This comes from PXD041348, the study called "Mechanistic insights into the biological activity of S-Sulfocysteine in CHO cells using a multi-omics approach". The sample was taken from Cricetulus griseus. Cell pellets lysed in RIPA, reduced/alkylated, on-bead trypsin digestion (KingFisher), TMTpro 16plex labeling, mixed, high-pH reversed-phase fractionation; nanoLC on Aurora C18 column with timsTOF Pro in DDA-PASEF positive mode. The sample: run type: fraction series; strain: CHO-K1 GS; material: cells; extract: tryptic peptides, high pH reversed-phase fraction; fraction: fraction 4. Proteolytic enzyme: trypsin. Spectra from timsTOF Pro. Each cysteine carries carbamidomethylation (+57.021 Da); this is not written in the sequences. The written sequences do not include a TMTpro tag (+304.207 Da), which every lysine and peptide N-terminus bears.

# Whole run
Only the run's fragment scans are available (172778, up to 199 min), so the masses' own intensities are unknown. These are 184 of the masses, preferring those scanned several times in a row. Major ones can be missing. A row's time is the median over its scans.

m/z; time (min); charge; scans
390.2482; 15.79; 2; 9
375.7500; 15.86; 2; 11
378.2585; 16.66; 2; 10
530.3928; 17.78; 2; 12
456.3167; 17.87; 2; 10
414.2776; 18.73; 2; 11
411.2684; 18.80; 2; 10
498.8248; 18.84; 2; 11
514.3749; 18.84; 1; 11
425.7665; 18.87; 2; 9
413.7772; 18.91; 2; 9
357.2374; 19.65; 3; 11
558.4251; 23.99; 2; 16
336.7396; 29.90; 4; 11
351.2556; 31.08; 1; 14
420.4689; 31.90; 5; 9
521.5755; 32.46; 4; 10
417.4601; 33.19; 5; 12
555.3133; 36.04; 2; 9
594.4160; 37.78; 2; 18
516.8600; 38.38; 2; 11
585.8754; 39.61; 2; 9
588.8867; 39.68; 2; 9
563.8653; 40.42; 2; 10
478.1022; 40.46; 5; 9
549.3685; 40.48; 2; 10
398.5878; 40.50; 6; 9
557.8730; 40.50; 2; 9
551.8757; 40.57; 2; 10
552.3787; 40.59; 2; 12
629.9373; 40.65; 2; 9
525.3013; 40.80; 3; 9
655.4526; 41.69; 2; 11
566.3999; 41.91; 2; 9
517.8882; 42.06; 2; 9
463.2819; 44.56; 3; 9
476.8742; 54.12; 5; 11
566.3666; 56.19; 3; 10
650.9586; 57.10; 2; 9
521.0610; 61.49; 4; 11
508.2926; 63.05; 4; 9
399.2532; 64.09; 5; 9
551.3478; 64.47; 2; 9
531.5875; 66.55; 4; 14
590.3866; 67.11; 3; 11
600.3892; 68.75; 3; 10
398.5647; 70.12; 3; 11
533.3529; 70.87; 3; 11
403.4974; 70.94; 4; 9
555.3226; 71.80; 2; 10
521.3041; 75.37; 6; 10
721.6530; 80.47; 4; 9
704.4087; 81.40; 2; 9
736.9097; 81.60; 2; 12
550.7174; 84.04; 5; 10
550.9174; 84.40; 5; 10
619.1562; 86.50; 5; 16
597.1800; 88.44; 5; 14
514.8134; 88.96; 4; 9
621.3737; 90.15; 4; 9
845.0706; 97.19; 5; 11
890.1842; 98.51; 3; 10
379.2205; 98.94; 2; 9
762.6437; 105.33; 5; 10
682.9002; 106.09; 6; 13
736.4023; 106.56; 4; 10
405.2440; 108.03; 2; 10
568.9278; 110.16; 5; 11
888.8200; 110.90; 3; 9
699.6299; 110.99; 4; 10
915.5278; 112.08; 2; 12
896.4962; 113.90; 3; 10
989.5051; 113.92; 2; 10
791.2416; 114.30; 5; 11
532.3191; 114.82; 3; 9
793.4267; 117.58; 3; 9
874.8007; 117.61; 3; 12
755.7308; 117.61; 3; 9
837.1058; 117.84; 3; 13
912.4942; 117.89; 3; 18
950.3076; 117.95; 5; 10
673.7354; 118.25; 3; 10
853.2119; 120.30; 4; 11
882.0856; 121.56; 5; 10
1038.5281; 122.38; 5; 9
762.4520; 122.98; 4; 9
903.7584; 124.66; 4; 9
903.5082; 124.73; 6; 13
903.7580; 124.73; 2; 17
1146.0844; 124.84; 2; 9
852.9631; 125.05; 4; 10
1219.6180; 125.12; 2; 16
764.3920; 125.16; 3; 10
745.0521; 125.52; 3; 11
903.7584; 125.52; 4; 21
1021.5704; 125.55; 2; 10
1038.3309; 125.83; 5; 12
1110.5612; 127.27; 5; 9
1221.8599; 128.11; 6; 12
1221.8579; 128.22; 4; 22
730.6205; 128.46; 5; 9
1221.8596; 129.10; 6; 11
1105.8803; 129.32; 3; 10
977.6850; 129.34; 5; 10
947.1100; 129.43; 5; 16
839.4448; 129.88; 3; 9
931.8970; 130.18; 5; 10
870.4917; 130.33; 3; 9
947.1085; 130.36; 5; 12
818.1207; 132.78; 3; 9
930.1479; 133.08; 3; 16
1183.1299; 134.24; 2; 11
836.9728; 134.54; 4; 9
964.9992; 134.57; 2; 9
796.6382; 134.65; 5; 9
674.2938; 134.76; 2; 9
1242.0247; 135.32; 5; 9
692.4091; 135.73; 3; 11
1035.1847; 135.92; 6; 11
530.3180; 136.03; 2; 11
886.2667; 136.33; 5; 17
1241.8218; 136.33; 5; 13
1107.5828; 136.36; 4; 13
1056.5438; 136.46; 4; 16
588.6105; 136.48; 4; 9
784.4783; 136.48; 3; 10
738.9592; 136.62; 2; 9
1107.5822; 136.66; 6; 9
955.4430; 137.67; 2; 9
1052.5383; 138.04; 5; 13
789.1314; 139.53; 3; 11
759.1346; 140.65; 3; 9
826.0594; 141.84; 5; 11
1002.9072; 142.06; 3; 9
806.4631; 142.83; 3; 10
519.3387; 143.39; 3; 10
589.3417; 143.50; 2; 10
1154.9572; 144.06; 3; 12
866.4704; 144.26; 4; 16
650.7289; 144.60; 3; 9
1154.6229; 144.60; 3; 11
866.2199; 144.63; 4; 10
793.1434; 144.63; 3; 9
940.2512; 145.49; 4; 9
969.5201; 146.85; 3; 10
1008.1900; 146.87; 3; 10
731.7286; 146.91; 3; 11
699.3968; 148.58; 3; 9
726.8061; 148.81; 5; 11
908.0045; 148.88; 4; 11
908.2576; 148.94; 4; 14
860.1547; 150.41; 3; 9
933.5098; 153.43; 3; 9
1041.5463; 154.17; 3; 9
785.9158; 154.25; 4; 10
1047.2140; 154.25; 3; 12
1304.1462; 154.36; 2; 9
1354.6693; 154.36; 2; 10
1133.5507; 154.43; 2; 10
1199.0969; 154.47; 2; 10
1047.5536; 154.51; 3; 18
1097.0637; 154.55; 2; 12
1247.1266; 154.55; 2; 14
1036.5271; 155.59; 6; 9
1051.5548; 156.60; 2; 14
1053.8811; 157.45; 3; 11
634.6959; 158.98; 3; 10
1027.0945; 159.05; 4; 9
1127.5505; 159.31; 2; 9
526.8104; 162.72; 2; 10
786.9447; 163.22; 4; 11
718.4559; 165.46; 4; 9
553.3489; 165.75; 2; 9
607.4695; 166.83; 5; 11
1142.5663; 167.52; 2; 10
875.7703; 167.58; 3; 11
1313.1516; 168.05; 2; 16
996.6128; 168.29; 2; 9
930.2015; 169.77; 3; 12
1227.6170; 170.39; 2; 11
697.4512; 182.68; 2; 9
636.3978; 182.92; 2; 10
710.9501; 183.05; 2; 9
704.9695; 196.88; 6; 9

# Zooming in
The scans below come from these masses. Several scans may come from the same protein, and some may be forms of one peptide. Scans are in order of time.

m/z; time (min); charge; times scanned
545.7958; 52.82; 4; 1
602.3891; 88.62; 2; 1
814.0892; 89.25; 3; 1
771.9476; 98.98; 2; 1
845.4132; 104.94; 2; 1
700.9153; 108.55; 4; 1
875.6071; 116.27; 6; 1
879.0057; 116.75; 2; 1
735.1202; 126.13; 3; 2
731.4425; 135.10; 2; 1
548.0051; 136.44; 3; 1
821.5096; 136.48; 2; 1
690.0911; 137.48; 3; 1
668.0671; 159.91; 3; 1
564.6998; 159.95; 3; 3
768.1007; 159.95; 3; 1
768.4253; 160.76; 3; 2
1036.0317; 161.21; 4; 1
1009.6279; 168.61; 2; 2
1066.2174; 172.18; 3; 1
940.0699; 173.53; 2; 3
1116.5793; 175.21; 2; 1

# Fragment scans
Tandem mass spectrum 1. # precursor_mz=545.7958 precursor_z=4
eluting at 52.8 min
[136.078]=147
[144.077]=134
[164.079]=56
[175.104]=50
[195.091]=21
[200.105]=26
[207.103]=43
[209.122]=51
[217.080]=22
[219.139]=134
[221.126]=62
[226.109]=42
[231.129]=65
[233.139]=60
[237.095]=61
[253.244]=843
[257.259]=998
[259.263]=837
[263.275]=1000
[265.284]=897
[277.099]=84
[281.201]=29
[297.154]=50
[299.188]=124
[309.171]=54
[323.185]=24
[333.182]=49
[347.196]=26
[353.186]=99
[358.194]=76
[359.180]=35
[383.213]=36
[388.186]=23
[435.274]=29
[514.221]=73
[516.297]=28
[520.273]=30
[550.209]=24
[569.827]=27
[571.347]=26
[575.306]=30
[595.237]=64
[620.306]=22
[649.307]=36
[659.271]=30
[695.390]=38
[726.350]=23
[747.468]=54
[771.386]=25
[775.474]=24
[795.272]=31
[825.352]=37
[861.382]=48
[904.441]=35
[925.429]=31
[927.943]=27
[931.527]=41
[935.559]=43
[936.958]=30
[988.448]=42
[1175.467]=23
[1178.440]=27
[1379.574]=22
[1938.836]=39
Best hit: no reliable match

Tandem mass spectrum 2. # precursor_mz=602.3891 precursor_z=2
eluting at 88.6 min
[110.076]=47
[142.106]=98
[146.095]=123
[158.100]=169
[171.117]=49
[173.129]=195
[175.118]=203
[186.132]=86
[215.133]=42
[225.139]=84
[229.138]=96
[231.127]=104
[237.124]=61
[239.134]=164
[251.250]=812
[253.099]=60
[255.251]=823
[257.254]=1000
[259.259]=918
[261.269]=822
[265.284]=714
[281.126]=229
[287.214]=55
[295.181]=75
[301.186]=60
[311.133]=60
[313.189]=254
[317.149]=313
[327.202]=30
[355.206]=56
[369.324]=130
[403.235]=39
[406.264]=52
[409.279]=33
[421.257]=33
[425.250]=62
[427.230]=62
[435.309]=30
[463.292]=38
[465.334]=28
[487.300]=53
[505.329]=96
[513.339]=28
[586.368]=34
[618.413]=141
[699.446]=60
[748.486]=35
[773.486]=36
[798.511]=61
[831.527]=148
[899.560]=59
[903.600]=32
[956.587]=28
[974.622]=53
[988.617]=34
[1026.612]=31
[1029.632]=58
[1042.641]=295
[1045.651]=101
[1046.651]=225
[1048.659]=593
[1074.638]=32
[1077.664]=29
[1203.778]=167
Best hit: TVLVGGVVR [0.90]
Protein: Ribosome biogenesis protein BOP1 (Bop1, G3HWM5)
Peak assignments:
[110.076]=47 [?]
[142.106]=98 [?]
[146.095]=123 [?]
[158.100]=169 [?]
[171.117]=49 [?]
[173.129]=195 [?]
[175.118]=203 [y1+]
[186.132]=86 [?]
[215.133]=42 [?]
[225.139]=84 [?]
[229.138]=96 [?]
[231.127]=104 [?]
[237.124]=61 [?]
[239.134]=164 [?]
[251.250]=812 [?]
[253.099]=60 [?]
[255.251]=823 [?]
[257.254]=1000 [?]
[259.259]=918 [?]
[261.269]=822 [?]
[265.284]=714 [?]
[281.126]=229 [?]
[287.214]=55 [?]
[295.181]=75 [?]
[301.186]=60 [?]
[311.133]=60 [?]
[313.189]=254 [?]
[317.149]=313 [?]
[327.202]=30 [?]
[355.206]=56 [?]
[369.324]=130 [?]
[403.235]=39 [?]
[406.264]=52 [b1+]
[409.279]=33 [?]
[421.257]=33 [?]
[425.250]=62 [?]
[427.230]=62 [?]
[435.309]=30 [?]
[463.292]=38 [?]
[465.334]=28 [?]
[487.300]=53 [y5+]
[505.329]=96 [b2+]
[513.339]=28 [?]
[586.368]=34 [y6+]
[618.413]=141 [b3+]
[699.446]=60 [y7+]
[748.486]=35 [?]
[773.486]=36 [?]
[798.511]=61 [y8+]
[831.527]=148 [b6+]
[899.560]=59 [?]
[903.600]=32 [?]
[956.587]=28 [?]
[974.622]=53 [?]
[988.617]=34 [?]
[1026.612]=31 [?]
[1029.632]=58 [?]
[1042.641]=295 [?]
[1045.651]=101 [?]
[1046.651]=225 [?]
[1048.659]=593 [?]
[1074.638]=32 [?]
[1077.664]=29 [?]
[1203.778]=167 [precursor+]

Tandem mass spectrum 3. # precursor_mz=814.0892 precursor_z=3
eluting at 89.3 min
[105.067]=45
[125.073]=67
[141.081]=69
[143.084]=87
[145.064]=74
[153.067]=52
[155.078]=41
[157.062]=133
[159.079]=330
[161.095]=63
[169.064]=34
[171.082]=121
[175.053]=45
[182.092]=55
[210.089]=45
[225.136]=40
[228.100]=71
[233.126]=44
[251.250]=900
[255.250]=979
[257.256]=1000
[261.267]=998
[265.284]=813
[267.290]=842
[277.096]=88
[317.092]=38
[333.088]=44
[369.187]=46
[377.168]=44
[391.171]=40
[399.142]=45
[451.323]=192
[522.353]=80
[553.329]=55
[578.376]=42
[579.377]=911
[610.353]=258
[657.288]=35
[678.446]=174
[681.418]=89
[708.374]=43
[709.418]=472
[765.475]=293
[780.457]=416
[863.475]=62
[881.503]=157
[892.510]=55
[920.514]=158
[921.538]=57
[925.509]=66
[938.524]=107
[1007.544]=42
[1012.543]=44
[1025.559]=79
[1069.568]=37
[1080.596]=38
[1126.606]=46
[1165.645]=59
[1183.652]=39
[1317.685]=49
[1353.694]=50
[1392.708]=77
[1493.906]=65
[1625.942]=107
Best hit: FTGVATGSTGSTGSCSVGAK [0.99]
Protein: non-specific serine/threonine protein kinase (Tlk1, A0A8C2MYH0)
Peak assignments:
[105.067]=45 [?]
[125.073]=67 [?]
[141.081]=69 [?]
[143.084]=87 [?]
[145.064]=74 [?]
[153.067]=52 [?]
[155.078]=41 [?]
[157.062]=133 [?]
[159.079]=330 [?]
[161.095]=63 [?]
[169.064]=34 [?]
[171.082]=121 [?]
[175.053]=45 [?]
[182.092]=55 [?]
[210.089]=45 [?]
[225.136]=40 [?]
[228.100]=71 [?]
[233.126]=44 [?]
[251.250]=900 [?]
[255.250]=979 [?]
[257.256]=1000 [?]
[261.267]=998 [?]
[265.284]=813 [?]
[267.290]=842 [?]
[277.096]=88 [?]
[317.092]=38 [?]
[333.088]=44 [?]
[369.187]=46 [?]
[377.168]=44 [?]
[391.171]=40 [?]
[399.142]=45 [?]
[451.323]=192 [y1+]
[522.353]=80 [y2+]
[553.329]=55 [b2+]
[578.376]=42 [?]
[579.377]=911 [y3+]
[610.353]=258 [b3+]
[657.288]=35 [?]
[678.446]=174 [y4+]
[681.418]=89 [?]
[708.374]=43 [?]
[709.418]=472 [b4+]
[765.475]=293 [y5+]
[780.457]=416 [b5+]
[863.475]=62 [?]
[881.503]=157 [b6+]
[892.510]=55 [?]
[920.514]=158 [b7-H2O+]
[921.538]=57 [?]
[925.509]=66 [y6+]
[938.524]=107 [b7+]
[1007.544]=42 [b8-H2O+]
[1012.543]=44 [y7+]
[1025.559]=79 [b8+]
[1069.568]=37 [y8+]
[1080.596]=38 [?]
[1126.606]=46 [b9+]
[1165.645]=59 [?]
[1183.652]=39 [?]
[1317.685]=49 [?]
[1353.694]=50 [b12-H2O+]
[1392.708]=77 [?]
[1493.906]=65 [?]
[1625.942]=107 [?]

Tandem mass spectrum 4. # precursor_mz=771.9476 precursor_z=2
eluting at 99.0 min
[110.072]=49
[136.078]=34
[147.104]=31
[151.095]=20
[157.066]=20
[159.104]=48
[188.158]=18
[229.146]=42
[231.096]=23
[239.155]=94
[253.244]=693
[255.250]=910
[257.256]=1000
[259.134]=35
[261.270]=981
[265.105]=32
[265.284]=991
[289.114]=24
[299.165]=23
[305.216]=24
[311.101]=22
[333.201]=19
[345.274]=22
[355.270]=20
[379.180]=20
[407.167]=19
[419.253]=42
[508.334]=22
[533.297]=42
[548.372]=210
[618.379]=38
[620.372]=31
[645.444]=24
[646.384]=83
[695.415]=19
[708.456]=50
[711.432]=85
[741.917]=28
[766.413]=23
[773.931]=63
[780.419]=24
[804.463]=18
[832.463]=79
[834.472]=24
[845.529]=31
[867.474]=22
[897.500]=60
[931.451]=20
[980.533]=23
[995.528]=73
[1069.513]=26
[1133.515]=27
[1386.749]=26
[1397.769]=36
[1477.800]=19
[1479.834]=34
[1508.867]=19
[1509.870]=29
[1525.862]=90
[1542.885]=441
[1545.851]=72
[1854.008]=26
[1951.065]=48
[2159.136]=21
Best hit: NNIWYPK [0.90]
Protein: P2X purinoceptor 7 (I79_004285, G3H241)
Peak assignments:
[110.072]=49 [?]
[136.078]=34 [Imm-Y]
[147.104]=31 [?]
[151.095]=20 [?]
[157.066]=20 [?]
[159.104]=48 [?]
[188.158]=18 [?]
[229.146]=42 [?]
[231.096]=23 [?]
[239.155]=94 [?]
[253.244]=693 [?]
[255.250]=910 [?]
[257.256]=1000 [?]
[259.134]=35 [?]
[261.270]=981 [?]
[265.105]=32 [?]
[265.284]=991 [?]
[289.114]=24 [?]
[299.165]=23 [?]
[305.216]=24 [whole tag]
[311.101]=22 [?]
[333.201]=19 [?]
[345.274]=22 [?]
[355.270]=20 [?]
[379.180]=20 [?]
[407.167]=19 [?]
[419.253]=42 [b1+]
[508.334]=22 [?]
[533.297]=42 [b2+]
[548.372]=210 [y2+]
[618.379]=38 [a3+]
[620.372]=31 [?]
[645.444]=24 [?]
[646.384]=83 [b3+]
[695.415]=19 [?]
[708.456]=50 [?]
[711.432]=85 [y3+]
[741.917]=28 [?]
[766.413]=23 [?]
[773.931]=63 [?]
[780.419]=24 [?]
[804.463]=18 [a4+]
[832.463]=79 [b4+]
[834.472]=24 [?]
[845.529]=31 [?]
[867.474]=22 [?]
[897.500]=60 [y4+]
[931.451]=20 [?]
[980.533]=23 [?]
[995.528]=73 [b5+]
[1069.513]=26 [?]
[1133.515]=27 [?]
[1386.749]=26 [?]
[1397.769]=36 [?]
[1477.800]=19 [?]
[1479.834]=34 [?]
[1508.867]=19 [?]
[1509.870]=29 [?]
[1525.862]=90 [?]
[1542.885]=441 [precursor+]
[1545.851]=72 [?]
[1854.008]=26 [?]
[1951.065]=48 [?]
[2159.136]=21 [?]

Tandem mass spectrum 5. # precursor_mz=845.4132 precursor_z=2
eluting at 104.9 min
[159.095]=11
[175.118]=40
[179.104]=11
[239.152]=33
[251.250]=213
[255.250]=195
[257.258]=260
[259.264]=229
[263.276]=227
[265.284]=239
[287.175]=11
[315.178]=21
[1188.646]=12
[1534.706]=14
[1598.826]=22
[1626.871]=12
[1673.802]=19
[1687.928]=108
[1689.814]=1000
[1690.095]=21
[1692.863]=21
Best hit: NSFQCGIMCLR [0.60]; else something unlisted [0.40]
Protein: Liprin-alpha-1 isoform X1 (Ppfia1, A0A9J7JI98), if the peptide is right
Peak assignments:
[159.095]=11 [?]
[175.118]=40 [y1+]
[179.104]=11 [?]
[239.152]=33 [?]
[251.250]=213 [?]
[255.250]=195 [?]
[257.258]=260 [?]
[259.264]=229 [?]
[263.276]=227 [?]
[265.284]=239 [?]
[287.175]=11 [?]
[315.178]=21 [?]
[1188.646]=12 [?]
[1534.706]=14 [?]
[1598.826]=22 [?]
[1626.871]=12 [?]
[1673.802]=19 [?]
[1687.928]=108 [?]
[1689.814]=1000 [precursor+]
[1690.095]=21 [?]
[1692.863]=21 [?]

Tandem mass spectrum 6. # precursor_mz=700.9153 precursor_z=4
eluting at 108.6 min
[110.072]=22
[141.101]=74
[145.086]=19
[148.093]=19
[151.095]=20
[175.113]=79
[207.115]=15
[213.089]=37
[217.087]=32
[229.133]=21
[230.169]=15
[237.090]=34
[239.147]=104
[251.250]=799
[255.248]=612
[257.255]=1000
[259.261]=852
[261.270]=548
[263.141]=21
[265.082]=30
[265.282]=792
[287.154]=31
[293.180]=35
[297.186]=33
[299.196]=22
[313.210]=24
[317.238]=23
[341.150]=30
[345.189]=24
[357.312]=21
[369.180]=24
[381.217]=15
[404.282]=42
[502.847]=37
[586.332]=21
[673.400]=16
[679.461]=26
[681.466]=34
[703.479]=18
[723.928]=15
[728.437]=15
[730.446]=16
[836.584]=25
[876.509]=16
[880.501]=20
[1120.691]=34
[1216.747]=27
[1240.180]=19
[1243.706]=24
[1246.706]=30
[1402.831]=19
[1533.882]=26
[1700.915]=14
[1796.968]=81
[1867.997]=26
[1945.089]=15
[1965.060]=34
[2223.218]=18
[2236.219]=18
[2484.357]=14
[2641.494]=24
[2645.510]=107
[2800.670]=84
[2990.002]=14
Best hit: VKPAPDETSFSEALLKR [0.90]
Protein: Interleukin enhancer-binding factor 2 (H671_1g1486, A0A061ILZ8)
Peak assignments:
[110.072]=22 [?]
[141.101]=74 [?]
[145.086]=19 [?]
[148.093]=19 [?]
[151.095]=20 [?]
[175.113]=79 [?]
[207.115]=15 [?]
[213.089]=37 [?]
[217.087]=32 [?]
[229.133]=21 [?]
[230.169]=15 [?]
[237.090]=34 [?]
[239.147]=104 [?]
[251.250]=799 [?]
[255.248]=612 [?]
[257.255]=1000 [?]
[259.261]=852 [?]
[261.270]=548 [?]
[263.141]=21 [?]
[265.082]=30 [?]
[265.282]=792 [?]
[287.154]=31 [?]
[293.180]=35 [?]
[297.186]=33 [?]
[299.196]=22 [?]
[313.210]=24 [?]
[317.238]=23 [?]
[341.150]=30 [?]
[345.189]=24 [?]
[357.312]=21 [?]
[369.180]=24 [?]
[381.217]=15 [?]
[404.282]=42 [b1+]
[502.847]=37 [b4++]
[586.332]=21 [?]
[673.400]=16 [b7++]
[679.461]=26 [?]
[681.466]=34 [?]
[703.479]=18 [y3-NH3+]
[723.928]=15 [b8++]
[728.437]=15 [y10++]
[730.446]=16 [?]
[836.584]=25 [b2+]
[876.509]=16 [?]
[880.501]=20 [?]
[1120.691]=34 [y7+]
[1216.747]=27 [b6+]
[1240.180]=19 [?]
[1243.706]=24 [?]
[1246.706]=30 [?]
[1402.831]=19 [?]
[1533.882]=26 [b9+]
[1700.915]=14 [?]
[1796.968]=81 [y13+]
[1867.997]=26 [y14+]
[1945.089]=15 [?]
[1965.060]=34 [y15+]
[2223.218]=18 [?]
[2236.219]=18 [?]
[2484.357]=14 [?]
[2641.494]=24 [?]
[2645.510]=107 [?]
[2800.670]=84 [?]
[2990.002]=14 [?]

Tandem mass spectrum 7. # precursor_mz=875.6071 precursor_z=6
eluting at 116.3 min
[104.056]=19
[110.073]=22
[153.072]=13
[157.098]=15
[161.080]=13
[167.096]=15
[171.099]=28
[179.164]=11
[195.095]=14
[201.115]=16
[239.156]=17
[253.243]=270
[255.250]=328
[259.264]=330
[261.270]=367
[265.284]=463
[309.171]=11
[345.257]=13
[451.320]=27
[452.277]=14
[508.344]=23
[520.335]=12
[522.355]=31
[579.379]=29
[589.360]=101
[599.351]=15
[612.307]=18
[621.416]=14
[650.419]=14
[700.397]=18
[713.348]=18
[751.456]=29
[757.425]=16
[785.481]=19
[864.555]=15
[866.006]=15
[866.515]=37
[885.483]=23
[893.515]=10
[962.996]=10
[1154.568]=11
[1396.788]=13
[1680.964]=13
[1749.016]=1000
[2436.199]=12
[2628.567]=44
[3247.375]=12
Best hit: no peptide assigned
Some peaks fit a peptide that may have been co-isolated: FFTGQITAAGK (2+, m/z 875.01): 451.320: y1+ | 508.344: y2+ | 579.379: y3+ | 599.351: b2+ | 650.419: y4+ | 700.397: b3+ | 757.425: b4+ | 885.483: b5+

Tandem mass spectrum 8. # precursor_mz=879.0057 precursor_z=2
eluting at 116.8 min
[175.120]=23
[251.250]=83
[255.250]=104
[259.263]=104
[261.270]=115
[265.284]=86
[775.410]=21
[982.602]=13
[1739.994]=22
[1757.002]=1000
Best hit: GPGMGAPLASVAVVAR [0.60]; else something unlisted [0.40]
Protein: N(6)-L-threonylcarbamoyladenine synthase (Osgep, A0A9J7J5G8), if the peptide is right
Peak assignments:
[175.120]=23 [y1+]
[251.250]=83 [?]
[255.250]=104 [?]
[259.263]=104 [?]
[261.270]=115 [?]
[265.284]=86 [?]
[775.410]=21 [b6+]
[982.602]=13 [y10+]
[1739.994]=22 [?]
[1757.002]=1000 [precursor+]

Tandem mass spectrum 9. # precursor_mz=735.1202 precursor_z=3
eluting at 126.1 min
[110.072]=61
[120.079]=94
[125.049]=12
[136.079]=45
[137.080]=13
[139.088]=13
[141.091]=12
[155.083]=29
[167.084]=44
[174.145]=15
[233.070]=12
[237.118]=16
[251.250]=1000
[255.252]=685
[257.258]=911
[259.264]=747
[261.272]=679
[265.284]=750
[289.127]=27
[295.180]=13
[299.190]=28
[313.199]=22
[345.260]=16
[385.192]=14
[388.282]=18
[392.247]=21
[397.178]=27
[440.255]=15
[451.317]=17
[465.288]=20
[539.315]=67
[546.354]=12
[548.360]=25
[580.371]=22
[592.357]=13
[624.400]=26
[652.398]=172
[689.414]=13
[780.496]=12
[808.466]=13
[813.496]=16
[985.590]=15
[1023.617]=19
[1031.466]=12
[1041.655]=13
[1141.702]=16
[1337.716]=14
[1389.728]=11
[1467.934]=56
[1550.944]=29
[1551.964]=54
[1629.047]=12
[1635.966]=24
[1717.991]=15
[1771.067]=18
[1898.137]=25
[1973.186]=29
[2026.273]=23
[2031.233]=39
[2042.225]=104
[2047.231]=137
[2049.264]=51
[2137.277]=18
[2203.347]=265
Best hit: SFIPSLIEKEK [0.90]
Protein: Ribosome biogenesis protein BOP1 (Bop1, G3HWM5)
Peak assignments:
[110.072]=61 [?]
[120.079]=94 [Imm-F]
[125.049]=12 [?]
[136.079]=45 [?]
[137.080]=13 [?]
[139.088]=13 [?]
[141.091]=12 [?]
[155.083]=29 [?]
[167.084]=44 [?]
[174.145]=15 [?]
[233.070]=12 [?]
[237.118]=16 [?]
[251.250]=1000 [?]
[255.252]=685 [?]
[257.258]=911 [?]
[259.264]=747 [?]
[261.272]=679 [?]
[265.284]=750 [?]
[289.127]=27 [?]
[295.180]=13 [?]
[299.190]=28 [?]
[313.199]=22 [?]
[345.260]=16 [?]
[385.192]=14 [?]
[388.282]=18 [?]
[392.247]=21 [b1+]
[397.178]=27 [?]
[440.255]=15 [?]
[451.317]=17 [y1+]
[465.288]=20 [?]
[539.315]=67 [b2+]
[546.354]=12 [?]
[548.360]=25 [?]
[580.371]=22 [y2+]
[592.357]=13 [?]
[624.400]=26 [a3+]
[652.398]=172 [b3+]
[689.414]=13 [?]
[780.496]=12 [?]
[808.466]=13 [?]
[813.496]=16 [?]
[985.590]=15 [?]
[1023.617]=19 [?]
[1031.466]=12 [?]
[1041.655]=13 [?]
[1141.702]=16 [y4+]
[1337.716]=14 [?]
[1389.728]=11 [?]
[1467.934]=56 [?]
[1550.944]=29 [?]
[1551.964]=54 [y8+]
[1629.047]=12 [?]
[1635.966]=24 [?]
[1717.991]=15 [?]
[1771.067]=18 [?]
[1898.137]=25 [?]
[1973.186]=29 [?]
[2026.273]=23 [?]
[2031.233]=39 [?]
[2042.225]=104 [?]
[2047.231]=137 [?]
[2049.264]=51 [?]
[2137.277]=18 [?]
[2203.347]=265 [precursor+]

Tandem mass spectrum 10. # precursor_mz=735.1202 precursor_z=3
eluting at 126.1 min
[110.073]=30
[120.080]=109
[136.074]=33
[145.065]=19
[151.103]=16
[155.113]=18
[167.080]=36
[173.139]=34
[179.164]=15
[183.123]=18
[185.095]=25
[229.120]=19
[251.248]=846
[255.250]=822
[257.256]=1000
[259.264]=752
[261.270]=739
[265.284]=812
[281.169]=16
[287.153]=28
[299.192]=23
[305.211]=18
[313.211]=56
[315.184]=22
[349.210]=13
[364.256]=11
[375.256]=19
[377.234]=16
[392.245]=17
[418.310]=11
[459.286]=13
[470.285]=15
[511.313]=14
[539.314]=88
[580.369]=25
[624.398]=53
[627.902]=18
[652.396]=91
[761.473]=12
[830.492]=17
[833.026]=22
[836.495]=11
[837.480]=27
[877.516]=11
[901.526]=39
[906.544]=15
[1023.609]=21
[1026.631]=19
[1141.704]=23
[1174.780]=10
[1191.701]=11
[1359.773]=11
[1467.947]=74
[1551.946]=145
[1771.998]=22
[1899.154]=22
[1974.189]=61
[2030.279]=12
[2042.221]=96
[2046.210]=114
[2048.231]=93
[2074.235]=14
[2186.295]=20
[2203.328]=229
The same precursor as scan 9 and at about the same time. The peaks in common include scan 9's b1+, b2+, b3+, y2+, y4+ and y8+.
Best hit: SFIPSLIEKEK [0.90]
Protein: Ribosome biogenesis protein BOP1 (Bop1, G3HWM5)
Peak assignments:
[110.073]=30 [?]
[120.080]=109 [Imm-F]
[136.074]=33 [?]
[145.065]=19 [?]
[151.103]=16 [?]
[155.113]=18 [?]
[167.080]=36 [?]
[173.139]=34 [?]
[179.164]=15 [?]
[183.123]=18 [?]
[185.095]=25 [?]
[229.120]=19 [?]
[251.248]=846 [?]
[255.250]=822 [?]
[257.256]=1000 [?]
[259.264]=752 [?]
[261.270]=739 [?]
[265.284]=812 [?]
[281.169]=16 [?]
[287.153]=28 [?]
[299.192]=23 [?]
[305.211]=18 [?]
[313.211]=56 [?]
[315.184]=22 [?]
[349.210]=13 [?]
[364.256]=11 [a1+]
[375.256]=19 [?]
[377.234]=16 [?]
[392.245]=17 [b1+]
[418.310]=11 [?]
[459.286]=13 [?]
[470.285]=15 [?]
[511.313]=14 [a2+]
[539.314]=88 [b2+]
[580.369]=25 [y2+]
[624.398]=53 [a3+]
[627.902]=18 [y5++]
[652.396]=91 [b3+]
[761.473]=12 [?]
[830.492]=17 [?]
[833.026]=22 [y9++]
[836.495]=11 [b5+]
[837.480]=27 [?]
[877.516]=11 [?]
[901.526]=39 [?]
[906.544]=15 [y10++]
[1023.609]=21 [?]
[1026.631]=19 [?]
[1141.704]=23 [y4+]
[1174.780]=10 [?]
[1191.701]=11 [b8+]
[1359.773]=11 [?]
[1467.947]=74 [?]
[1551.946]=145 [y8+]
[1771.998]=22 [?]
[1899.154]=22 [?]
[1974.189]=61 [?]
[2030.279]=12 [?]
[2042.221]=96 [?]
[2046.210]=114 [?]
[2048.231]=93 [?]
[2074.235]=14 [?]
[2186.295]=20 [?]
[2203.328]=229 [?]

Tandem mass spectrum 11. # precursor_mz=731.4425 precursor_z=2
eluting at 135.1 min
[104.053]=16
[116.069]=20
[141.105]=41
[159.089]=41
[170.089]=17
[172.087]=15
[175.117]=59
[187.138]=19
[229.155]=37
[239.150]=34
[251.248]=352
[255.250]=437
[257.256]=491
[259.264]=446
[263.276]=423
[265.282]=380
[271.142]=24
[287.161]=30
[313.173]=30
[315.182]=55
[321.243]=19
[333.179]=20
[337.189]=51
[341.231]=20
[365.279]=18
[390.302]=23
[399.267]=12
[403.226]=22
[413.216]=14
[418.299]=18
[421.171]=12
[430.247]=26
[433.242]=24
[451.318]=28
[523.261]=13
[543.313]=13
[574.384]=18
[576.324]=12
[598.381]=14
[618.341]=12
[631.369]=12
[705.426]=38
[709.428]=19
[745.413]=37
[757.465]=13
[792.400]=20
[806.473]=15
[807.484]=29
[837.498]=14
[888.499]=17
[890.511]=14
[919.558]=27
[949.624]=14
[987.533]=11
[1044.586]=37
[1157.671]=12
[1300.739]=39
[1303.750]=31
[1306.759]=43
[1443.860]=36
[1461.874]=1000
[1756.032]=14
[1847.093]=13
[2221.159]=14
Best hit: LGVMTLLPASR [0.90]
Protein: Liprin-alpha-1 isoform X1 (Ppfia1, A0A9J7JI98)
Peak assignments:
[104.053]=16 [Imm-M]
[116.069]=20 [?]
[141.105]=41 [?]
[159.089]=41 [?]
[170.089]=17 [?]
[172.087]=15 [?]
[175.117]=59 [y1+]
[187.138]=19 [?]
[229.155]=37 [?]
[239.150]=34 [?]
[251.248]=352 [?]
[255.250]=437 [?]
[257.256]=491 [?]
[259.264]=446 [?]
[263.276]=423 [?]
[265.282]=380 [?]
[271.142]=24 [?]
[287.161]=30 [?]
[313.173]=30 [?]
[315.182]=55 [y3-H2O+]
[321.243]=19 [?]
[333.179]=20 [?]
[337.189]=51 [?]
[341.231]=20 [?]
[365.279]=18 [?]
[390.302]=23 [a1+]
[399.267]=12 [?]
[403.226]=22 [?]
[413.216]=14 [y4-NH3+]
[418.299]=18 [b1+]
[421.171]=12 [?]
[430.247]=26 [y4+]
[433.242]=24 [?]
[451.318]=28 [?]
[523.261]=13 [?]
[543.313]=13 [?]
[574.384]=18 [b3+]
[576.324]=12 [?]
[598.381]=14 [?]
[618.341]=12 [?]
[631.369]=12 [?]
[705.426]=38 [b4+]
[709.428]=19 [?]
[745.413]=37 [?]
[757.465]=13 [y7+]
[792.400]=20 [?]
[806.473]=15 [b5+]
[807.484]=29 [?]
[837.498]=14 [?]
[888.499]=17 [y8+]
[890.511]=14 [?]
[919.558]=27 [b6+]
[949.624]=14 [?]
[987.533]=11 [?]
[1044.586]=37 [y10+]
[1157.671]=12 [?]
[1300.739]=39 [?]
[1303.750]=31 [?]
[1306.759]=43 [?]
[1443.860]=36 [?]
[1461.874]=1000 [precursor+]
[1756.032]=14 [?]
[1847.093]=13 [?]
[2221.159]=14 [?]

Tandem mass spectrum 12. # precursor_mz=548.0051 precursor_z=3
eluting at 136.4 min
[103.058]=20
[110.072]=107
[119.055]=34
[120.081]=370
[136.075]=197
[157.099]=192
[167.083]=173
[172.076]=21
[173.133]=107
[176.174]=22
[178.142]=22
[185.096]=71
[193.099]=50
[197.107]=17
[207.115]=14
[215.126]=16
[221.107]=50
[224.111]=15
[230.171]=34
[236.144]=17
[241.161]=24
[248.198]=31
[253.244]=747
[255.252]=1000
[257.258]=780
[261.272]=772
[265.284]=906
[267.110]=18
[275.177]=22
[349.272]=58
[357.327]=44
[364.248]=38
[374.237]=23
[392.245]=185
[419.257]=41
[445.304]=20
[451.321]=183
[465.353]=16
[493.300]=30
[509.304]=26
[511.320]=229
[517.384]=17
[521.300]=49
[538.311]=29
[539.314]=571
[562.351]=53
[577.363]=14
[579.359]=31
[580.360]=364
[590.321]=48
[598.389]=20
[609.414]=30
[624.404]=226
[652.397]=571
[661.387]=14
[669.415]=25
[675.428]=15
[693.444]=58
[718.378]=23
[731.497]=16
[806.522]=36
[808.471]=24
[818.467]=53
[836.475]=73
Against scan 9, the neutral mass is about 561.35 Da lighter. Shared peaks include that scan's b1+, b2+, b3+, y1+ and y2+.
Best hit: SFIPSLIEK [0.99]
Protein: Ribosome biogenesis protein BOP1 (Bop1, G3HWM5)
Peak assignments:
[103.058]=20 [?]
[110.072]=107 [?]
[119.055]=34 [?]
[120.081]=370 [Imm-F]
[136.075]=197 [?]
[157.099]=192 [?]
[167.083]=173 [?]
[172.076]=21 [?]
[173.133]=107 [?]
[176.174]=22 [?]
[178.142]=22 [?]
[185.096]=71 [?]
[193.099]=50 [?]
[197.107]=17 [?]
[207.115]=14 [?]
[215.126]=16 [?]
[221.107]=50 [?]
[224.111]=15 [?]
[230.171]=34 [?]
[236.144]=17 [?]
[241.161]=24 [?]
[248.198]=31 [?]
[253.244]=747 [?]
[255.252]=1000 [?]
[257.258]=780 [?]
[261.272]=772 [?]
[265.284]=906 [?]
[267.110]=18 [?]
[275.177]=22 [?]
[349.272]=58 [?]
[357.327]=44 [?]
[364.248]=38 [a1+]
[374.237]=23 [?]
[392.245]=185 [b1+]
[419.257]=41 [?]
[445.304]=20 [?]
[451.321]=183 [y1+]
[465.353]=16 [?]
[493.300]=30 [?]
[509.304]=26 [?]
[511.320]=229 [a2+]
[517.384]=17 [?]
[521.300]=49 [b2-H2O+]
[538.311]=29 [?]
[539.314]=571 [b2+]
[562.351]=53 [y2-H2O+]
[577.363]=14 [?]
[579.359]=31 [?]
[580.360]=364 [y2+]
[590.321]=48 [?]
[598.389]=20 [?]
[609.414]=30 [?]
[624.404]=226 [a3+]
[652.397]=571 [b3+]
[661.387]=14 [?]
[669.415]=25 [?]
[675.428]=15 [y3-H2O+]
[693.444]=58 [y3+]
[718.378]=23 [?]
[731.497]=16 [?]
[806.522]=36 [y4+]
[808.471]=24 [?]
[818.467]=53 [b5-H2O+]
[836.475]=73 [b5+]

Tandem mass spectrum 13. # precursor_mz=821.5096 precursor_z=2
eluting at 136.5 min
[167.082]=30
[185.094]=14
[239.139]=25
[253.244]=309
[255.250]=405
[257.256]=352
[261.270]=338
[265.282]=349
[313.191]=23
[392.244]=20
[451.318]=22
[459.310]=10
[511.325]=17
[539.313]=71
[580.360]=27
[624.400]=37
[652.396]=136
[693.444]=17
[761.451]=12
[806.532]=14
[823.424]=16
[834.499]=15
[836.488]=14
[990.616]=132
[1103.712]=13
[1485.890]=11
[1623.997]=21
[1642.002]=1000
The same neutral mass as scan 12, in a different charge state and at about the same time. Shared peaks include that scan's b1+, b2+, b3+, b5+, y1+, y2+, y3+ and y4+.
Best hit: SFIPSLIEK [0.99]
Protein: Ribosome biogenesis protein BOP1 (Bop1, G3HWM5)
Peak assignments:
[167.082]=30 [?]
[185.094]=14 [?]
[239.139]=25 [?]
[253.244]=309 [?]
[255.250]=405 [?]
[257.256]=352 [?]
[261.270]=338 [?]
[265.282]=349 [?]
[313.191]=23 [?]
[392.244]=20 [b1+]
[451.318]=22 [y1+]
[459.310]=10 [?]
[511.325]=17 [?]
[539.313]=71 [b2+]
[580.360]=27 [y2+]
[624.400]=37 [a3+]
[652.396]=136 [b3+]
[693.444]=17 [y3+]
[761.451]=12 [?]
[806.532]=14 [y4+]
[823.424]=16 [?]
[834.499]=15 [?]
[836.488]=14 [b5+]
[990.616]=132 [y6+]
[1103.712]=13 [?]
[1485.890]=11 [?]
[1623.997]=21 [?]
[1642.002]=1000 [precursor+]

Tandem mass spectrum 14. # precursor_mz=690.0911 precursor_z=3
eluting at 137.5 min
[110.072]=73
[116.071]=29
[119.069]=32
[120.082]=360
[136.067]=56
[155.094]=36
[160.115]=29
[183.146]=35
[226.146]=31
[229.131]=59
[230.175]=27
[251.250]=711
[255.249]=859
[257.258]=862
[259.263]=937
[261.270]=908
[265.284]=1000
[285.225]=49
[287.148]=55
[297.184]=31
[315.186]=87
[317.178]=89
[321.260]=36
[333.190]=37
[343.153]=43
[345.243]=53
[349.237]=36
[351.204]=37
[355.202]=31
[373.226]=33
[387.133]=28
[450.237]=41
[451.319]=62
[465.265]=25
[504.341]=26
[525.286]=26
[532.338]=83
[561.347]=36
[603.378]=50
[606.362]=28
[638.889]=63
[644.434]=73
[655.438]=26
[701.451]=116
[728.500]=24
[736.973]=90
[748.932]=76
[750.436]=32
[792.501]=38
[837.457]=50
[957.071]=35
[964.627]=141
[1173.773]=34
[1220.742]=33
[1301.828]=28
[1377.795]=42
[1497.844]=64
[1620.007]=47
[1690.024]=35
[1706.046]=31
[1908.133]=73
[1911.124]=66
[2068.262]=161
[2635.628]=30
Best hit: none found

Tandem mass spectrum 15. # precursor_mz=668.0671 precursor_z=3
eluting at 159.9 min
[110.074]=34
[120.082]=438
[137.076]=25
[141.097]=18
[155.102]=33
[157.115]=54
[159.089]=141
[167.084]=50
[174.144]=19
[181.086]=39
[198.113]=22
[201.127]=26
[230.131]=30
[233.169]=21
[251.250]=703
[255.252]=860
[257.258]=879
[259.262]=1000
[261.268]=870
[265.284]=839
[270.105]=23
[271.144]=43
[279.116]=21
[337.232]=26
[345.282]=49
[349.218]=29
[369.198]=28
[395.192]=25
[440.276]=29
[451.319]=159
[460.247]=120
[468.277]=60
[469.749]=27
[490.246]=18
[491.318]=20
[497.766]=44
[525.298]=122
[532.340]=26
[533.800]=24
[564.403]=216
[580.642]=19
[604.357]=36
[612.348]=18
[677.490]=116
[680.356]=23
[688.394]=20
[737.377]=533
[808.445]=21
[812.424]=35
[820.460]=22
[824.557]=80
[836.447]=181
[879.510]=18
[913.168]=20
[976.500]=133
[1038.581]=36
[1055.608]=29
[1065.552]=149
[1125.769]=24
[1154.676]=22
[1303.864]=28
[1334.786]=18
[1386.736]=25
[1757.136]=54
Best hit: YGPDVTGALFILK [0.99]
Protein: Distal membrane-arm assembly complex protein 2 (A0A8C2QKA2)
Peak assignments:
[110.074]=34 [?]
[120.082]=438 [Imm-F]
[137.076]=25 [?]
[141.097]=18 [?]
[155.102]=33 [?]
[157.115]=54 [?]
[159.089]=141 [?]
[167.084]=50 [?]
[174.144]=19 [?]
[181.086]=39 [?]
[198.113]=22 [?]
[201.127]=26 [?]
[230.131]=30 [?]
[233.169]=21 [?]
[251.250]=703 [?]
[255.252]=860 [?]
[257.258]=879 [?]
[259.262]=1000 [?]
[261.268]=870 [?]
[265.284]=839 [?]
[270.105]=23 [?]
[271.144]=43 [?]
[279.116]=21 [?]
[337.232]=26 [?]
[345.282]=49 [?]
[349.218]=29 [?]
[369.198]=28 [?]
[395.192]=25 [?]
[440.276]=29 [?]
[451.319]=159 [y1+]
[460.247]=120 [?]
[468.277]=60 [b1+]
[469.749]=27 [?]
[490.246]=18 [?]
[491.318]=20 [?]
[497.766]=44 [?]
[525.298]=122 [b2+]
[532.340]=26 [?]
[533.800]=24 [?]
[564.403]=216 [y2+]
[580.642]=19 [?]
[604.357]=36 [?]
[612.348]=18 [?]
[677.490]=116 [y3+]
[680.356]=23 [?]
[688.394]=20 [?]
[737.377]=533 [b4+]
[808.445]=21 [?]
[812.424]=35 [?]
[820.460]=22 [?]
[824.557]=80 [y4+]
[836.447]=181 [b5+]
[879.510]=18 [?]
[913.168]=20 [?]
[976.500]=133 [b7-H2O+]
[1038.581]=36 [?]
[1055.608]=29 [?]
[1065.552]=149 [b8+]
[1125.769]=24 [?]
[1154.676]=22 [?]
[1303.864]=28 [?]
[1334.786]=18 [?]
[1386.736]=25 [?]
[1757.136]=54 [?]

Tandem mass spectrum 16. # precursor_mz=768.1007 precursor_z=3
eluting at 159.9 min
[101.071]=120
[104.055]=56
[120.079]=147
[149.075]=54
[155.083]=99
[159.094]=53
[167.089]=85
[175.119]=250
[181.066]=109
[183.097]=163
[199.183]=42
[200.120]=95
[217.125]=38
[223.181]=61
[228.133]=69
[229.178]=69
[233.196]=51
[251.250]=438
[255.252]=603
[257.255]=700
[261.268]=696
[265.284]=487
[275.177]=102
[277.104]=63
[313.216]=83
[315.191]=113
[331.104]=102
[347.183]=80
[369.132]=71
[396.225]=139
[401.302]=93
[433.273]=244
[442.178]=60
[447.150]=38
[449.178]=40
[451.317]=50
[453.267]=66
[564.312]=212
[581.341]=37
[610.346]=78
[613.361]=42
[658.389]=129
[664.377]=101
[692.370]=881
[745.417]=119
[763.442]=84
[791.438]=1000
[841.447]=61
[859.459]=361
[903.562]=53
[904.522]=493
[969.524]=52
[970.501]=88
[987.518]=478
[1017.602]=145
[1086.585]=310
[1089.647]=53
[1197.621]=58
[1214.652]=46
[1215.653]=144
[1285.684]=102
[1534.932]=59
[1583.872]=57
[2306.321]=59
Best hit: QMQVLLAQVQNSEQLLR [0.99]
Protein: Rab GTPase-binding effector protein 2 (I79_019519, G3I7M6)
Peak assignments:
[101.071]=120 [Imm-Q]
[104.055]=56 [Imm-M]
[120.079]=147 [?]
[149.075]=54 [?]
[155.083]=99 [?]
[159.094]=53 [?]
[167.089]=85 [?]
[175.119]=250 [y1+]
[181.066]=109 [?]
[183.097]=163 [?]
[199.183]=42 [?]
[200.120]=95 [?]
[217.125]=38 [?]
[223.181]=61 [?]
[228.133]=69 [internal-QV]
[229.178]=69 [?]
[233.196]=51 [?]
[251.250]=438 [?]
[255.252]=603 [?]
[257.255]=700 [?]
[261.268]=696 [?]
[265.284]=487 [?]
[275.177]=102 [?]
[277.104]=63 [?]
[313.216]=83 [?]
[315.191]=113 [?]
[331.104]=102 [?]
[347.183]=80 [?]
[369.132]=71 [?]
[396.225]=139 [?]
[401.302]=93 [?]
[433.273]=244 [b1+]
[442.178]=60 [?]
[447.150]=38 [?]
[449.178]=40 [?]
[451.317]=50 [?]
[453.267]=66 [?]
[564.312]=212 [b2+]
[581.341]=37 [?]
[610.346]=78 [?]
[613.361]=42 [?]
[658.389]=129 [y5+]
[664.377]=101 [a3+]
[692.370]=881 [b3+]
[745.417]=119 [y6+]
[763.442]=84 [a4+]
[791.438]=1000 [b4+]
[841.447]=61 [y7-H2O+]
[859.459]=361 [y7+]
[903.562]=53 [?]
[904.522]=493 [b5+]
[969.524]=52 [?]
[970.501]=88 [y8-NH3+]
[987.518]=478 [y8+]
[1017.602]=145 [b6+]
[1086.585]=310 [y9+]
[1089.647]=53 [?]
[1197.621]=58 [y10-NH3+]
[1214.652]=46 [y10+]
[1215.653]=144 [?]
[1285.684]=102 [y11+]
[1534.932]=59 [?]
[1583.872]=57 [?]
[2306.321]=59 [?]

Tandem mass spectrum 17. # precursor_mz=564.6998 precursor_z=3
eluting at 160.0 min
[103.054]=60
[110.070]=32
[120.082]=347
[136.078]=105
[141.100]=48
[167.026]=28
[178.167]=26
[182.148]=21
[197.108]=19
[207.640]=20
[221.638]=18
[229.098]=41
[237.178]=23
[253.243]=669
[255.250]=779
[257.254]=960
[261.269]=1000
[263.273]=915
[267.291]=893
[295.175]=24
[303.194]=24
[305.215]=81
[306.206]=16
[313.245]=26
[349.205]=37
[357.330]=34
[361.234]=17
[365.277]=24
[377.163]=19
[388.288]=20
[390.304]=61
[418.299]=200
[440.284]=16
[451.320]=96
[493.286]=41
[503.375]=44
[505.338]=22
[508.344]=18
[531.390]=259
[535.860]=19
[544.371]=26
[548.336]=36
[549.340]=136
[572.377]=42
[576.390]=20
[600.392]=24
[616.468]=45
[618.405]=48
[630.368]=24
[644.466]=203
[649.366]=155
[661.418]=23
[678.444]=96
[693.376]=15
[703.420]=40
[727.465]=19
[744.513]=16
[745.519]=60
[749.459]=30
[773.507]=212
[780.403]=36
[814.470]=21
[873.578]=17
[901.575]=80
Best hit: LLLEQILNK [0.99]
Protein: Origin recognition complex subunit 5 (Orc5, Q4U3P9)
Peak assignments:
[103.054]=60 [?]
[110.070]=32 [?]
[120.082]=347 [?]
[136.078]=105 [?]
[141.100]=48 [?]
[167.026]=28 [?]
[178.167]=26 [?]
[182.148]=21 [?]
[197.108]=19 [?]
[207.640]=20 [?]
[221.638]=18 [?]
[229.098]=41 [?]
[237.178]=23 [?]
[253.243]=669 [?]
[255.250]=779 [?]
[257.254]=960 [?]
[261.269]=1000 [?]
[263.273]=915 [?]
[267.291]=893 [?]
[295.175]=24 [?]
[303.194]=24 [?]
[305.215]=81 [whole tag]
[306.206]=16 [?]
[313.245]=26 [?]
[349.205]=37 [?]
[357.330]=34 [?]
[361.234]=17 [?]
[365.277]=24 [?]
[377.163]=19 [?]
[388.288]=20 [?]
[390.304]=61 [a1+]
[418.299]=200 [b1+]
[440.284]=16 [?]
[451.320]=96 [y1+]
[493.286]=41 [?]
[503.375]=44 [?]
[505.338]=22 [?]
[508.344]=18 [?]
[531.390]=259 [b2+]
[535.860]=19 [?]
[544.371]=26 [?]
[548.336]=36 [y2-NH3+]
[549.340]=136 [?]
[572.377]=42 [?]
[576.390]=20 [?]
[600.392]=24 [?]
[616.468]=45 [a3+]
[618.405]=48 [?]
[630.368]=24 [?]
[644.466]=203 [b3+]
[649.366]=155 [?]
[661.418]=23 [y3-NH3+]
[678.444]=96 [y3+]
[693.376]=15 [?]
[703.420]=40 [?]
[727.465]=19 [?]
[744.513]=16 [?]
[745.519]=60 [a4+]
[749.459]=30 [?]
[773.507]=212 [b4+]
[780.403]=36 [?]
[814.470]=21 [?]
[873.578]=17 [a5+]
[901.575]=80 [b5+]

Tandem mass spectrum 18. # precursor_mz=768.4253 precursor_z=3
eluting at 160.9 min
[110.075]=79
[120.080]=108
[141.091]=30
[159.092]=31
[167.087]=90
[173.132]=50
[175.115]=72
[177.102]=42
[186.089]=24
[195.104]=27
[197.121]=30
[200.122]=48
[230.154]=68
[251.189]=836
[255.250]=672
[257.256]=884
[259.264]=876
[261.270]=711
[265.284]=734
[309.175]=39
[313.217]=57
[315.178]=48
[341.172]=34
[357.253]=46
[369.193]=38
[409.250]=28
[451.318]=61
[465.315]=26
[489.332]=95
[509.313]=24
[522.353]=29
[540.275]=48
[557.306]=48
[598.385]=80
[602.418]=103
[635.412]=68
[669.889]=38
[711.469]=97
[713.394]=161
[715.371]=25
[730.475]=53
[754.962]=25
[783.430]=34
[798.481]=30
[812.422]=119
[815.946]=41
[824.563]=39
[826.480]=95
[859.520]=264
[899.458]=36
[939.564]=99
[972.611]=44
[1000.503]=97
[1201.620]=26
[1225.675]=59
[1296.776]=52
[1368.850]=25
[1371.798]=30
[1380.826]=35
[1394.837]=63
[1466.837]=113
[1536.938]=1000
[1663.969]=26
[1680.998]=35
Best hit: LAIQEIMSLTSPSAPPTSR [0.90]
Protein: Liprin-alpha-1 isoform X1 (Ppfia1, A0A9J7JI98)
Peak assignments:
[110.075]=79 [?]
[120.080]=108 [?]
[141.091]=30 [?]
[159.092]=31 [?]
[167.087]=90 [?]
[173.132]=50 [?]
[175.115]=72 [?]
[177.102]=42 [?]
[186.089]=24 [?]
[195.104]=27 [?]
[197.121]=30 [?]
[200.122]=48 [?]
[230.154]=68 [?]
[251.189]=836 [?]
[255.250]=672 [?]
[257.256]=884 [?]
[259.264]=876 [?]
[261.270]=711 [?]
[265.284]=734 [?]
[309.175]=39 [?]
[313.217]=57 [?]
[315.178]=48 [?]
[341.172]=34 [?]
[357.253]=46 [?]
[369.193]=38 [?]
[409.250]=28 [?]
[451.318]=61 [?]
[465.315]=26 [?]
[489.332]=95 [b2+]
[509.313]=24 [?]
[522.353]=29 [?]
[540.275]=48 [y5-NH3+]
[557.306]=48 [y5+]
[598.385]=80 [?]
[602.418]=103 [b3+]
[635.412]=68 [?]
[669.889]=38 [?]
[711.469]=97 [?]
[713.394]=161 [?]
[715.371]=25 [y7+]
[730.475]=53 [b4+]
[754.962]=25 [?]
[783.430]=34 [?]
[798.481]=30 [?]
[812.422]=119 [y8+]
[815.946]=41 [?]
[824.563]=39 [?]
[826.480]=95 [?]
[859.520]=264 [b5+]
[899.458]=36 [y9+]
[939.564]=99 [?]
[972.611]=44 [b6+]
[1000.503]=97 [y10+]
[1201.620]=26 [?]
[1225.675]=59 [?]
[1296.776]=52 [?]
[1368.850]=25 [?]
[1371.798]=30 [?]
[1380.826]=35 [?]
[1394.837]=63 [?]
[1466.837]=113 [?]
[1536.938]=1000 [?]
[1663.969]=26 [?]
[1680.998]=35 [?]

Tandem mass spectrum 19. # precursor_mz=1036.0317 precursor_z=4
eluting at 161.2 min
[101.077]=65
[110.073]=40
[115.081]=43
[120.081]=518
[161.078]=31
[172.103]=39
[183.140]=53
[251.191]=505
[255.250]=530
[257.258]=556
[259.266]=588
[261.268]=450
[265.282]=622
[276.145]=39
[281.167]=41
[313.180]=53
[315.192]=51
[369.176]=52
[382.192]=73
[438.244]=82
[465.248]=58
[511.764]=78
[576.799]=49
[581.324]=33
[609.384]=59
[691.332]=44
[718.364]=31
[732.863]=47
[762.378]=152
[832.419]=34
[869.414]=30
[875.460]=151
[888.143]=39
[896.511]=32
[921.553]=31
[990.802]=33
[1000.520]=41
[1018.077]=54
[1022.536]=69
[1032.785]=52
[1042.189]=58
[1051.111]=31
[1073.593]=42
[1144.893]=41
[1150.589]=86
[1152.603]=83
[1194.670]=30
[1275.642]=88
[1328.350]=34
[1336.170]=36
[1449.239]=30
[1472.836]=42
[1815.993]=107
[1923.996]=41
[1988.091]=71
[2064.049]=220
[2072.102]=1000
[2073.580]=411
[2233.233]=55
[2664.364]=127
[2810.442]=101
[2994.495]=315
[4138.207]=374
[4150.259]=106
Best hit: not identified

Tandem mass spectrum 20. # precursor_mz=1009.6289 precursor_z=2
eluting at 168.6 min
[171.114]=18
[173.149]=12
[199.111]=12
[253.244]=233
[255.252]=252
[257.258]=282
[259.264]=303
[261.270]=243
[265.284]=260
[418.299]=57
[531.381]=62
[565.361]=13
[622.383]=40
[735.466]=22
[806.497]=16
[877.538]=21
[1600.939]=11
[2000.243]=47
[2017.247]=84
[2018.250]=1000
Best hit: ILPTLEAVAALGNK [0.90]
Protein: Interleukin enhancer-binding factor 2 (H671_1g1486, A0A061ILZ8)
Peak assignments:
[171.114]=18 [?]
[173.149]=12 [?]
[199.111]=12 [?]
[253.244]=233 [?]
[255.252]=252 [?]
[257.258]=282 [?]
[259.264]=303 [?]
[261.270]=243 [?]
[265.284]=260 [?]
[418.299]=57 [b1+]
[531.381]=62 [b2+]
[565.361]=13 [y2+]
[622.383]=40 [y3+]
[735.466]=22 [y4+]
[806.497]=16 [y5+]
[877.538]=21 [y6+]
[1600.939]=11 [y13+]
[2000.243]=47 [?]
[2017.247]=84 [?]
[2018.250]=1000 [precursor+]

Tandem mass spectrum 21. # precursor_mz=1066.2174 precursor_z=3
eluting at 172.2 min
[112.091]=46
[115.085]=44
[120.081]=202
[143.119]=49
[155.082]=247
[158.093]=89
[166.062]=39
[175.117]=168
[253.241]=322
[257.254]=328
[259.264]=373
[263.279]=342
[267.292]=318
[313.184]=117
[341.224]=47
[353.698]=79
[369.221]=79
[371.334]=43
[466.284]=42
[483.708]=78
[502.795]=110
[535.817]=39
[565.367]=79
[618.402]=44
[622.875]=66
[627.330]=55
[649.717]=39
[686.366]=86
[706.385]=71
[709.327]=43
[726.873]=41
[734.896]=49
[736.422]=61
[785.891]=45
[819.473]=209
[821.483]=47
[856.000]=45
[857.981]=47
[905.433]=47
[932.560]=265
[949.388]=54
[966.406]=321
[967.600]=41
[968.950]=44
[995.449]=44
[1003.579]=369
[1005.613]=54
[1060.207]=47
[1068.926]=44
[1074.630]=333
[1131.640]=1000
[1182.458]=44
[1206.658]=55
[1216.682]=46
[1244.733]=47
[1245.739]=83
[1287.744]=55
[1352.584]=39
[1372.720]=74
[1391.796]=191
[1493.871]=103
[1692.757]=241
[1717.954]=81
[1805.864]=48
Best hit: CLQILAAGLFLPGSVGITDPCESGNFR [0.99]
Protein: Interleukin enhancer-binding factor 2 (H671_1g1486, A0A061ILZ8)
Peak assignments:
[112.091]=46 [?]
[115.085]=44 [?]
[120.081]=202 [Imm-F]
[143.119]=49 [?]
[155.082]=247 [internal-PG]
[158.093]=89 [y1-NH3+]
[166.062]=39 [?]
[175.117]=168 [y1+]
[253.241]=322 [?]
[257.254]=328 [?]
[259.264]=373 [?]
[263.279]=342 [?]
[267.292]=318 [?]
[313.184]=117 [internal-LAAG]
[341.224]=47 [?]
[353.698]=79 [?]
[369.221]=79 [?]
[371.334]=43 [?]
[466.284]=42 [?]
[483.708]=78 [y8++]
[502.795]=110 [?]
[535.817]=39 [?]
[565.367]=79 [?]
[618.402]=44 [?]
[622.875]=66 [?]
[627.330]=55 [?]
[649.717]=39 [?]
[686.366]=86 [?]
[706.385]=71 [b3+]
[709.327]=43 [y6+]
[726.873]=41 [?]
[734.896]=49 [?]
[736.422]=61 [?]
[785.891]=45 [?]
[819.473]=209 [b4+]
[821.483]=47 [?]
[856.000]=45 [?]
[857.981]=47 [?]
[905.433]=47 [?]
[932.560]=265 [b5+]
[949.388]=54 [y8-NH3+]
[966.406]=321 [y8+]
[967.600]=41 [?]
[968.950]=44 [?]
[995.449]=44 [?]
[1003.579]=369 [b6+]
[1005.613]=54 [?]
[1060.207]=47 [precursor-H2O+++]
[1068.926]=44 [?]
[1074.630]=333 [b7+]
[1131.640]=1000 [b8+]
[1182.458]=44 [?]
[1206.658]=55 [?]
[1216.682]=46 [?]
[1244.733]=47 [b9+]
[1245.739]=83 [?]
[1287.744]=55 [?]
[1352.584]=39 [y12+]
[1372.720]=74 [?]
[1391.796]=191 [b10+]
[1493.871]=103 [?]
[1692.757]=241 [y16+]
[1717.954]=81 [?]
[1805.864]=48 [y17+]

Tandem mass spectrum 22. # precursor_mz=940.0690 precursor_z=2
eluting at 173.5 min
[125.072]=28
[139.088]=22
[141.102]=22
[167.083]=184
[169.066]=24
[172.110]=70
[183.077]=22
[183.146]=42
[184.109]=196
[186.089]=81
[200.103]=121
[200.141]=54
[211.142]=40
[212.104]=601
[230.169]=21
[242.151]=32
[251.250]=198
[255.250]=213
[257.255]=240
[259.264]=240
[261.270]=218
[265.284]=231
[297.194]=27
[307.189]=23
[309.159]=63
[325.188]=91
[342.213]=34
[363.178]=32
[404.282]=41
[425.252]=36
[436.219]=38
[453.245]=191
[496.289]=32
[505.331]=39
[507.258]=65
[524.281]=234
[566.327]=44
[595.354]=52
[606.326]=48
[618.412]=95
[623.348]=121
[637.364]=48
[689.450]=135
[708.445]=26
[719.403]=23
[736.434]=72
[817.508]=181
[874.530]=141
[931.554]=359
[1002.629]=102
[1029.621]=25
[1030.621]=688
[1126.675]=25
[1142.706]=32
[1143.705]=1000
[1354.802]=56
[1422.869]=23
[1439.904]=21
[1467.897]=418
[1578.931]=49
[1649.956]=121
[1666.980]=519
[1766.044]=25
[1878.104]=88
Best hit: no confident match

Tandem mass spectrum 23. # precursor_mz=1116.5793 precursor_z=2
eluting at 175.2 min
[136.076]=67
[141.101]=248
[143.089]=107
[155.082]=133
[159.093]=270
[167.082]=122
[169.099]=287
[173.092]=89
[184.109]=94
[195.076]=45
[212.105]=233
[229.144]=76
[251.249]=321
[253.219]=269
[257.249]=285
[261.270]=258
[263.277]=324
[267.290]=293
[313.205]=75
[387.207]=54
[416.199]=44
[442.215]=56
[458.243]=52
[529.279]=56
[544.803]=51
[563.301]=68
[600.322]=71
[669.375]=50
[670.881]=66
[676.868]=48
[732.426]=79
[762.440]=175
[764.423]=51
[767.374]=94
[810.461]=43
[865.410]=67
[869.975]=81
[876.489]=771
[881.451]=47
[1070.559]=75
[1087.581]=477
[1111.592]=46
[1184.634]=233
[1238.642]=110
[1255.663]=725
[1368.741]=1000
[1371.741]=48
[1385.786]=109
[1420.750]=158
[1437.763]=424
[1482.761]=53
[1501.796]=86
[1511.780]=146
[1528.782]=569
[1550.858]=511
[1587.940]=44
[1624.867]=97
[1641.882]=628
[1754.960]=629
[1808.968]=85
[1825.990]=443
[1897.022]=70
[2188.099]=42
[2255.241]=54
Best hit: SIAWNPNPAICLIAAAMD [0.99]
Protein: Ribosome biogenesis protein BOP1 (Bop1, G3HWM5)
Peak assignments:
[136.076]=67 [?]
[141.101]=248 [?]
[143.089]=107 [?]
[155.082]=133 [?]
[159.093]=270 [Imm-W]
[167.082]=122 [?]
[169.099]=287 [?]
[173.092]=89 [?]
[184.109]=94 [?]
[195.076]=45 [?]
[212.105]=233 [?]
[229.144]=76 [?]
[251.249]=321 [?]
[253.219]=269 [?]
[257.249]=285 [?]
[261.270]=258 [?]
[263.277]=324 [?]
[267.290]=293 [?]
[313.205]=75 [?]
[387.207]=54 [internal-ICL]
[416.199]=44 [?]
[442.215]=56 [?]
[458.243]=52 [internal-AICL]
[529.279]=56 [?]
[544.803]=51 [?]
[563.301]=68 [?]
[600.322]=71 [?]
[669.375]=50 [?]
[670.881]=66 [?]
[676.868]=48 [?]
[732.426]=79 [?]
[762.440]=175 [b4+]
[764.423]=51 [?]
[767.374]=94 [?]
[810.461]=43 [?]
[865.410]=67 [?]
[869.975]=81 [?]
[876.489]=771 [b5+]
[881.451]=47 [?]
[1070.559]=75 [b7-NH3+]
[1087.581]=477 [b7+]
[1111.592]=46 [?]
[1184.634]=233 [b8+]
[1238.642]=110 [b9-NH3+]
[1255.663]=725 [b9+]
[1368.741]=1000 [b10+]
[1371.741]=48 [?]
[1385.786]=109 [?]
[1420.750]=158 [?]
[1437.763]=424 [?]
[1482.761]=53 [?]
[1501.796]=86 [?]
[1511.780]=146 [b11-NH3+]
[1528.782]=569 [b11+]
[1550.858]=511 [?]
[1587.940]=44 [?]
[1624.867]=97 [b12-NH3+]
[1641.882]=628 [b12+]
[1754.960]=629 [b13+]
[1808.968]=85 [b14-NH3+]
[1825.990]=443 [b14+]
[1897.022]=70 [b15+]
[2188.099]=42 [?]
[2255.241]=54 [?]

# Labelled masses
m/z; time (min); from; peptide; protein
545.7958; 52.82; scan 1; unlabelled; -
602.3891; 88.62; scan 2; TVLVGGVVR; Bop1
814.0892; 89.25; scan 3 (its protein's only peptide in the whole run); FTGVATGSTGSTGSCSVGAK; Tlk1 (rests on one peptide)
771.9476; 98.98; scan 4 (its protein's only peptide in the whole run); NNIWYPK; P2X purinoceptor 7 (G3H241) (rests on one peptide)
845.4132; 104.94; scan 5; NSFQCGIMCLR (uncertain); Ppfia1, if the peptide is right
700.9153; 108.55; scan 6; VKPAPDETSFSEALLKR; Interleukin enhancer-binding factor 2 (A0A061ILZ8)
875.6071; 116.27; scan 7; unlabelled; -
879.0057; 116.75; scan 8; GPGMGAPLASVAVVAR (uncertain); Osgep, if the peptide is right
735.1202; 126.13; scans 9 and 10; SFIPSLIEKEK; Bop1
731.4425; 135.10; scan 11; LGVMTLLPASR; Ppfia1
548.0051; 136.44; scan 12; SFIPSLIEK; Bop1
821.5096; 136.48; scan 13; SFIPSLIEK; Bop1
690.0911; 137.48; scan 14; unlabelled; -
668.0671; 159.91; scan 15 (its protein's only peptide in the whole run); YGPDVTGALFILK; Distal membrane-arm assembly complex protein 2 (A0A8C2QKA2) (rests on one peptide)
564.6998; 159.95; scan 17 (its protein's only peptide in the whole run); LLLEQILNK; Orc5 (rests on one peptide)
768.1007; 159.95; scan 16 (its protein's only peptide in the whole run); QMQVLLAQVQNSEQLLR; Rab GTPase-binding effector protein 2 (G3I7M6) (rests on one peptide)
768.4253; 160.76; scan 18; LAIQEIMSLTSPSAPPTSR; Ppfia1
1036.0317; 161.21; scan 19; unlabelled; -
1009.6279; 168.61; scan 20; ILPTLEAVAALGNK; Interleukin enhancer-binding factor 2 (A0A061ILZ8)
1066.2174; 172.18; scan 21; CLQILAAGLFLPGSVGITDPCESGNFR; Interleukin enhancer-binding factor 2 (A0A061ILZ8)
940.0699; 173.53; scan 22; unlabelled; -
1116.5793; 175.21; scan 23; SIAWNPNPAICLIAAAMD; Bop1

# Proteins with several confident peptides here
- Scans 2, 9, 10, 12, 13 and 23: 4 peptides of Ribosome biogenesis protein BOP1 (Bop1, G3HWM5). These scans cover residues 231-241 and 436-462 of its 732 residues.
- Scans 6, 20 and 21: 3 peptides of Interleukin enhancer-binding factor 2 (H671_1g1486, A0A061ILZ8). These scans cover residues 48-64, 132-145 and 275-301 of its 394 residues.
- Scans 11 and 18: 2 peptides of Liprin-alpha-1 isoform X1 (Ppfia1, A0A9J7JI98). These scans cover residues 715-725 and 935-953 of its 1222 residues. Scan 5 may belong here too.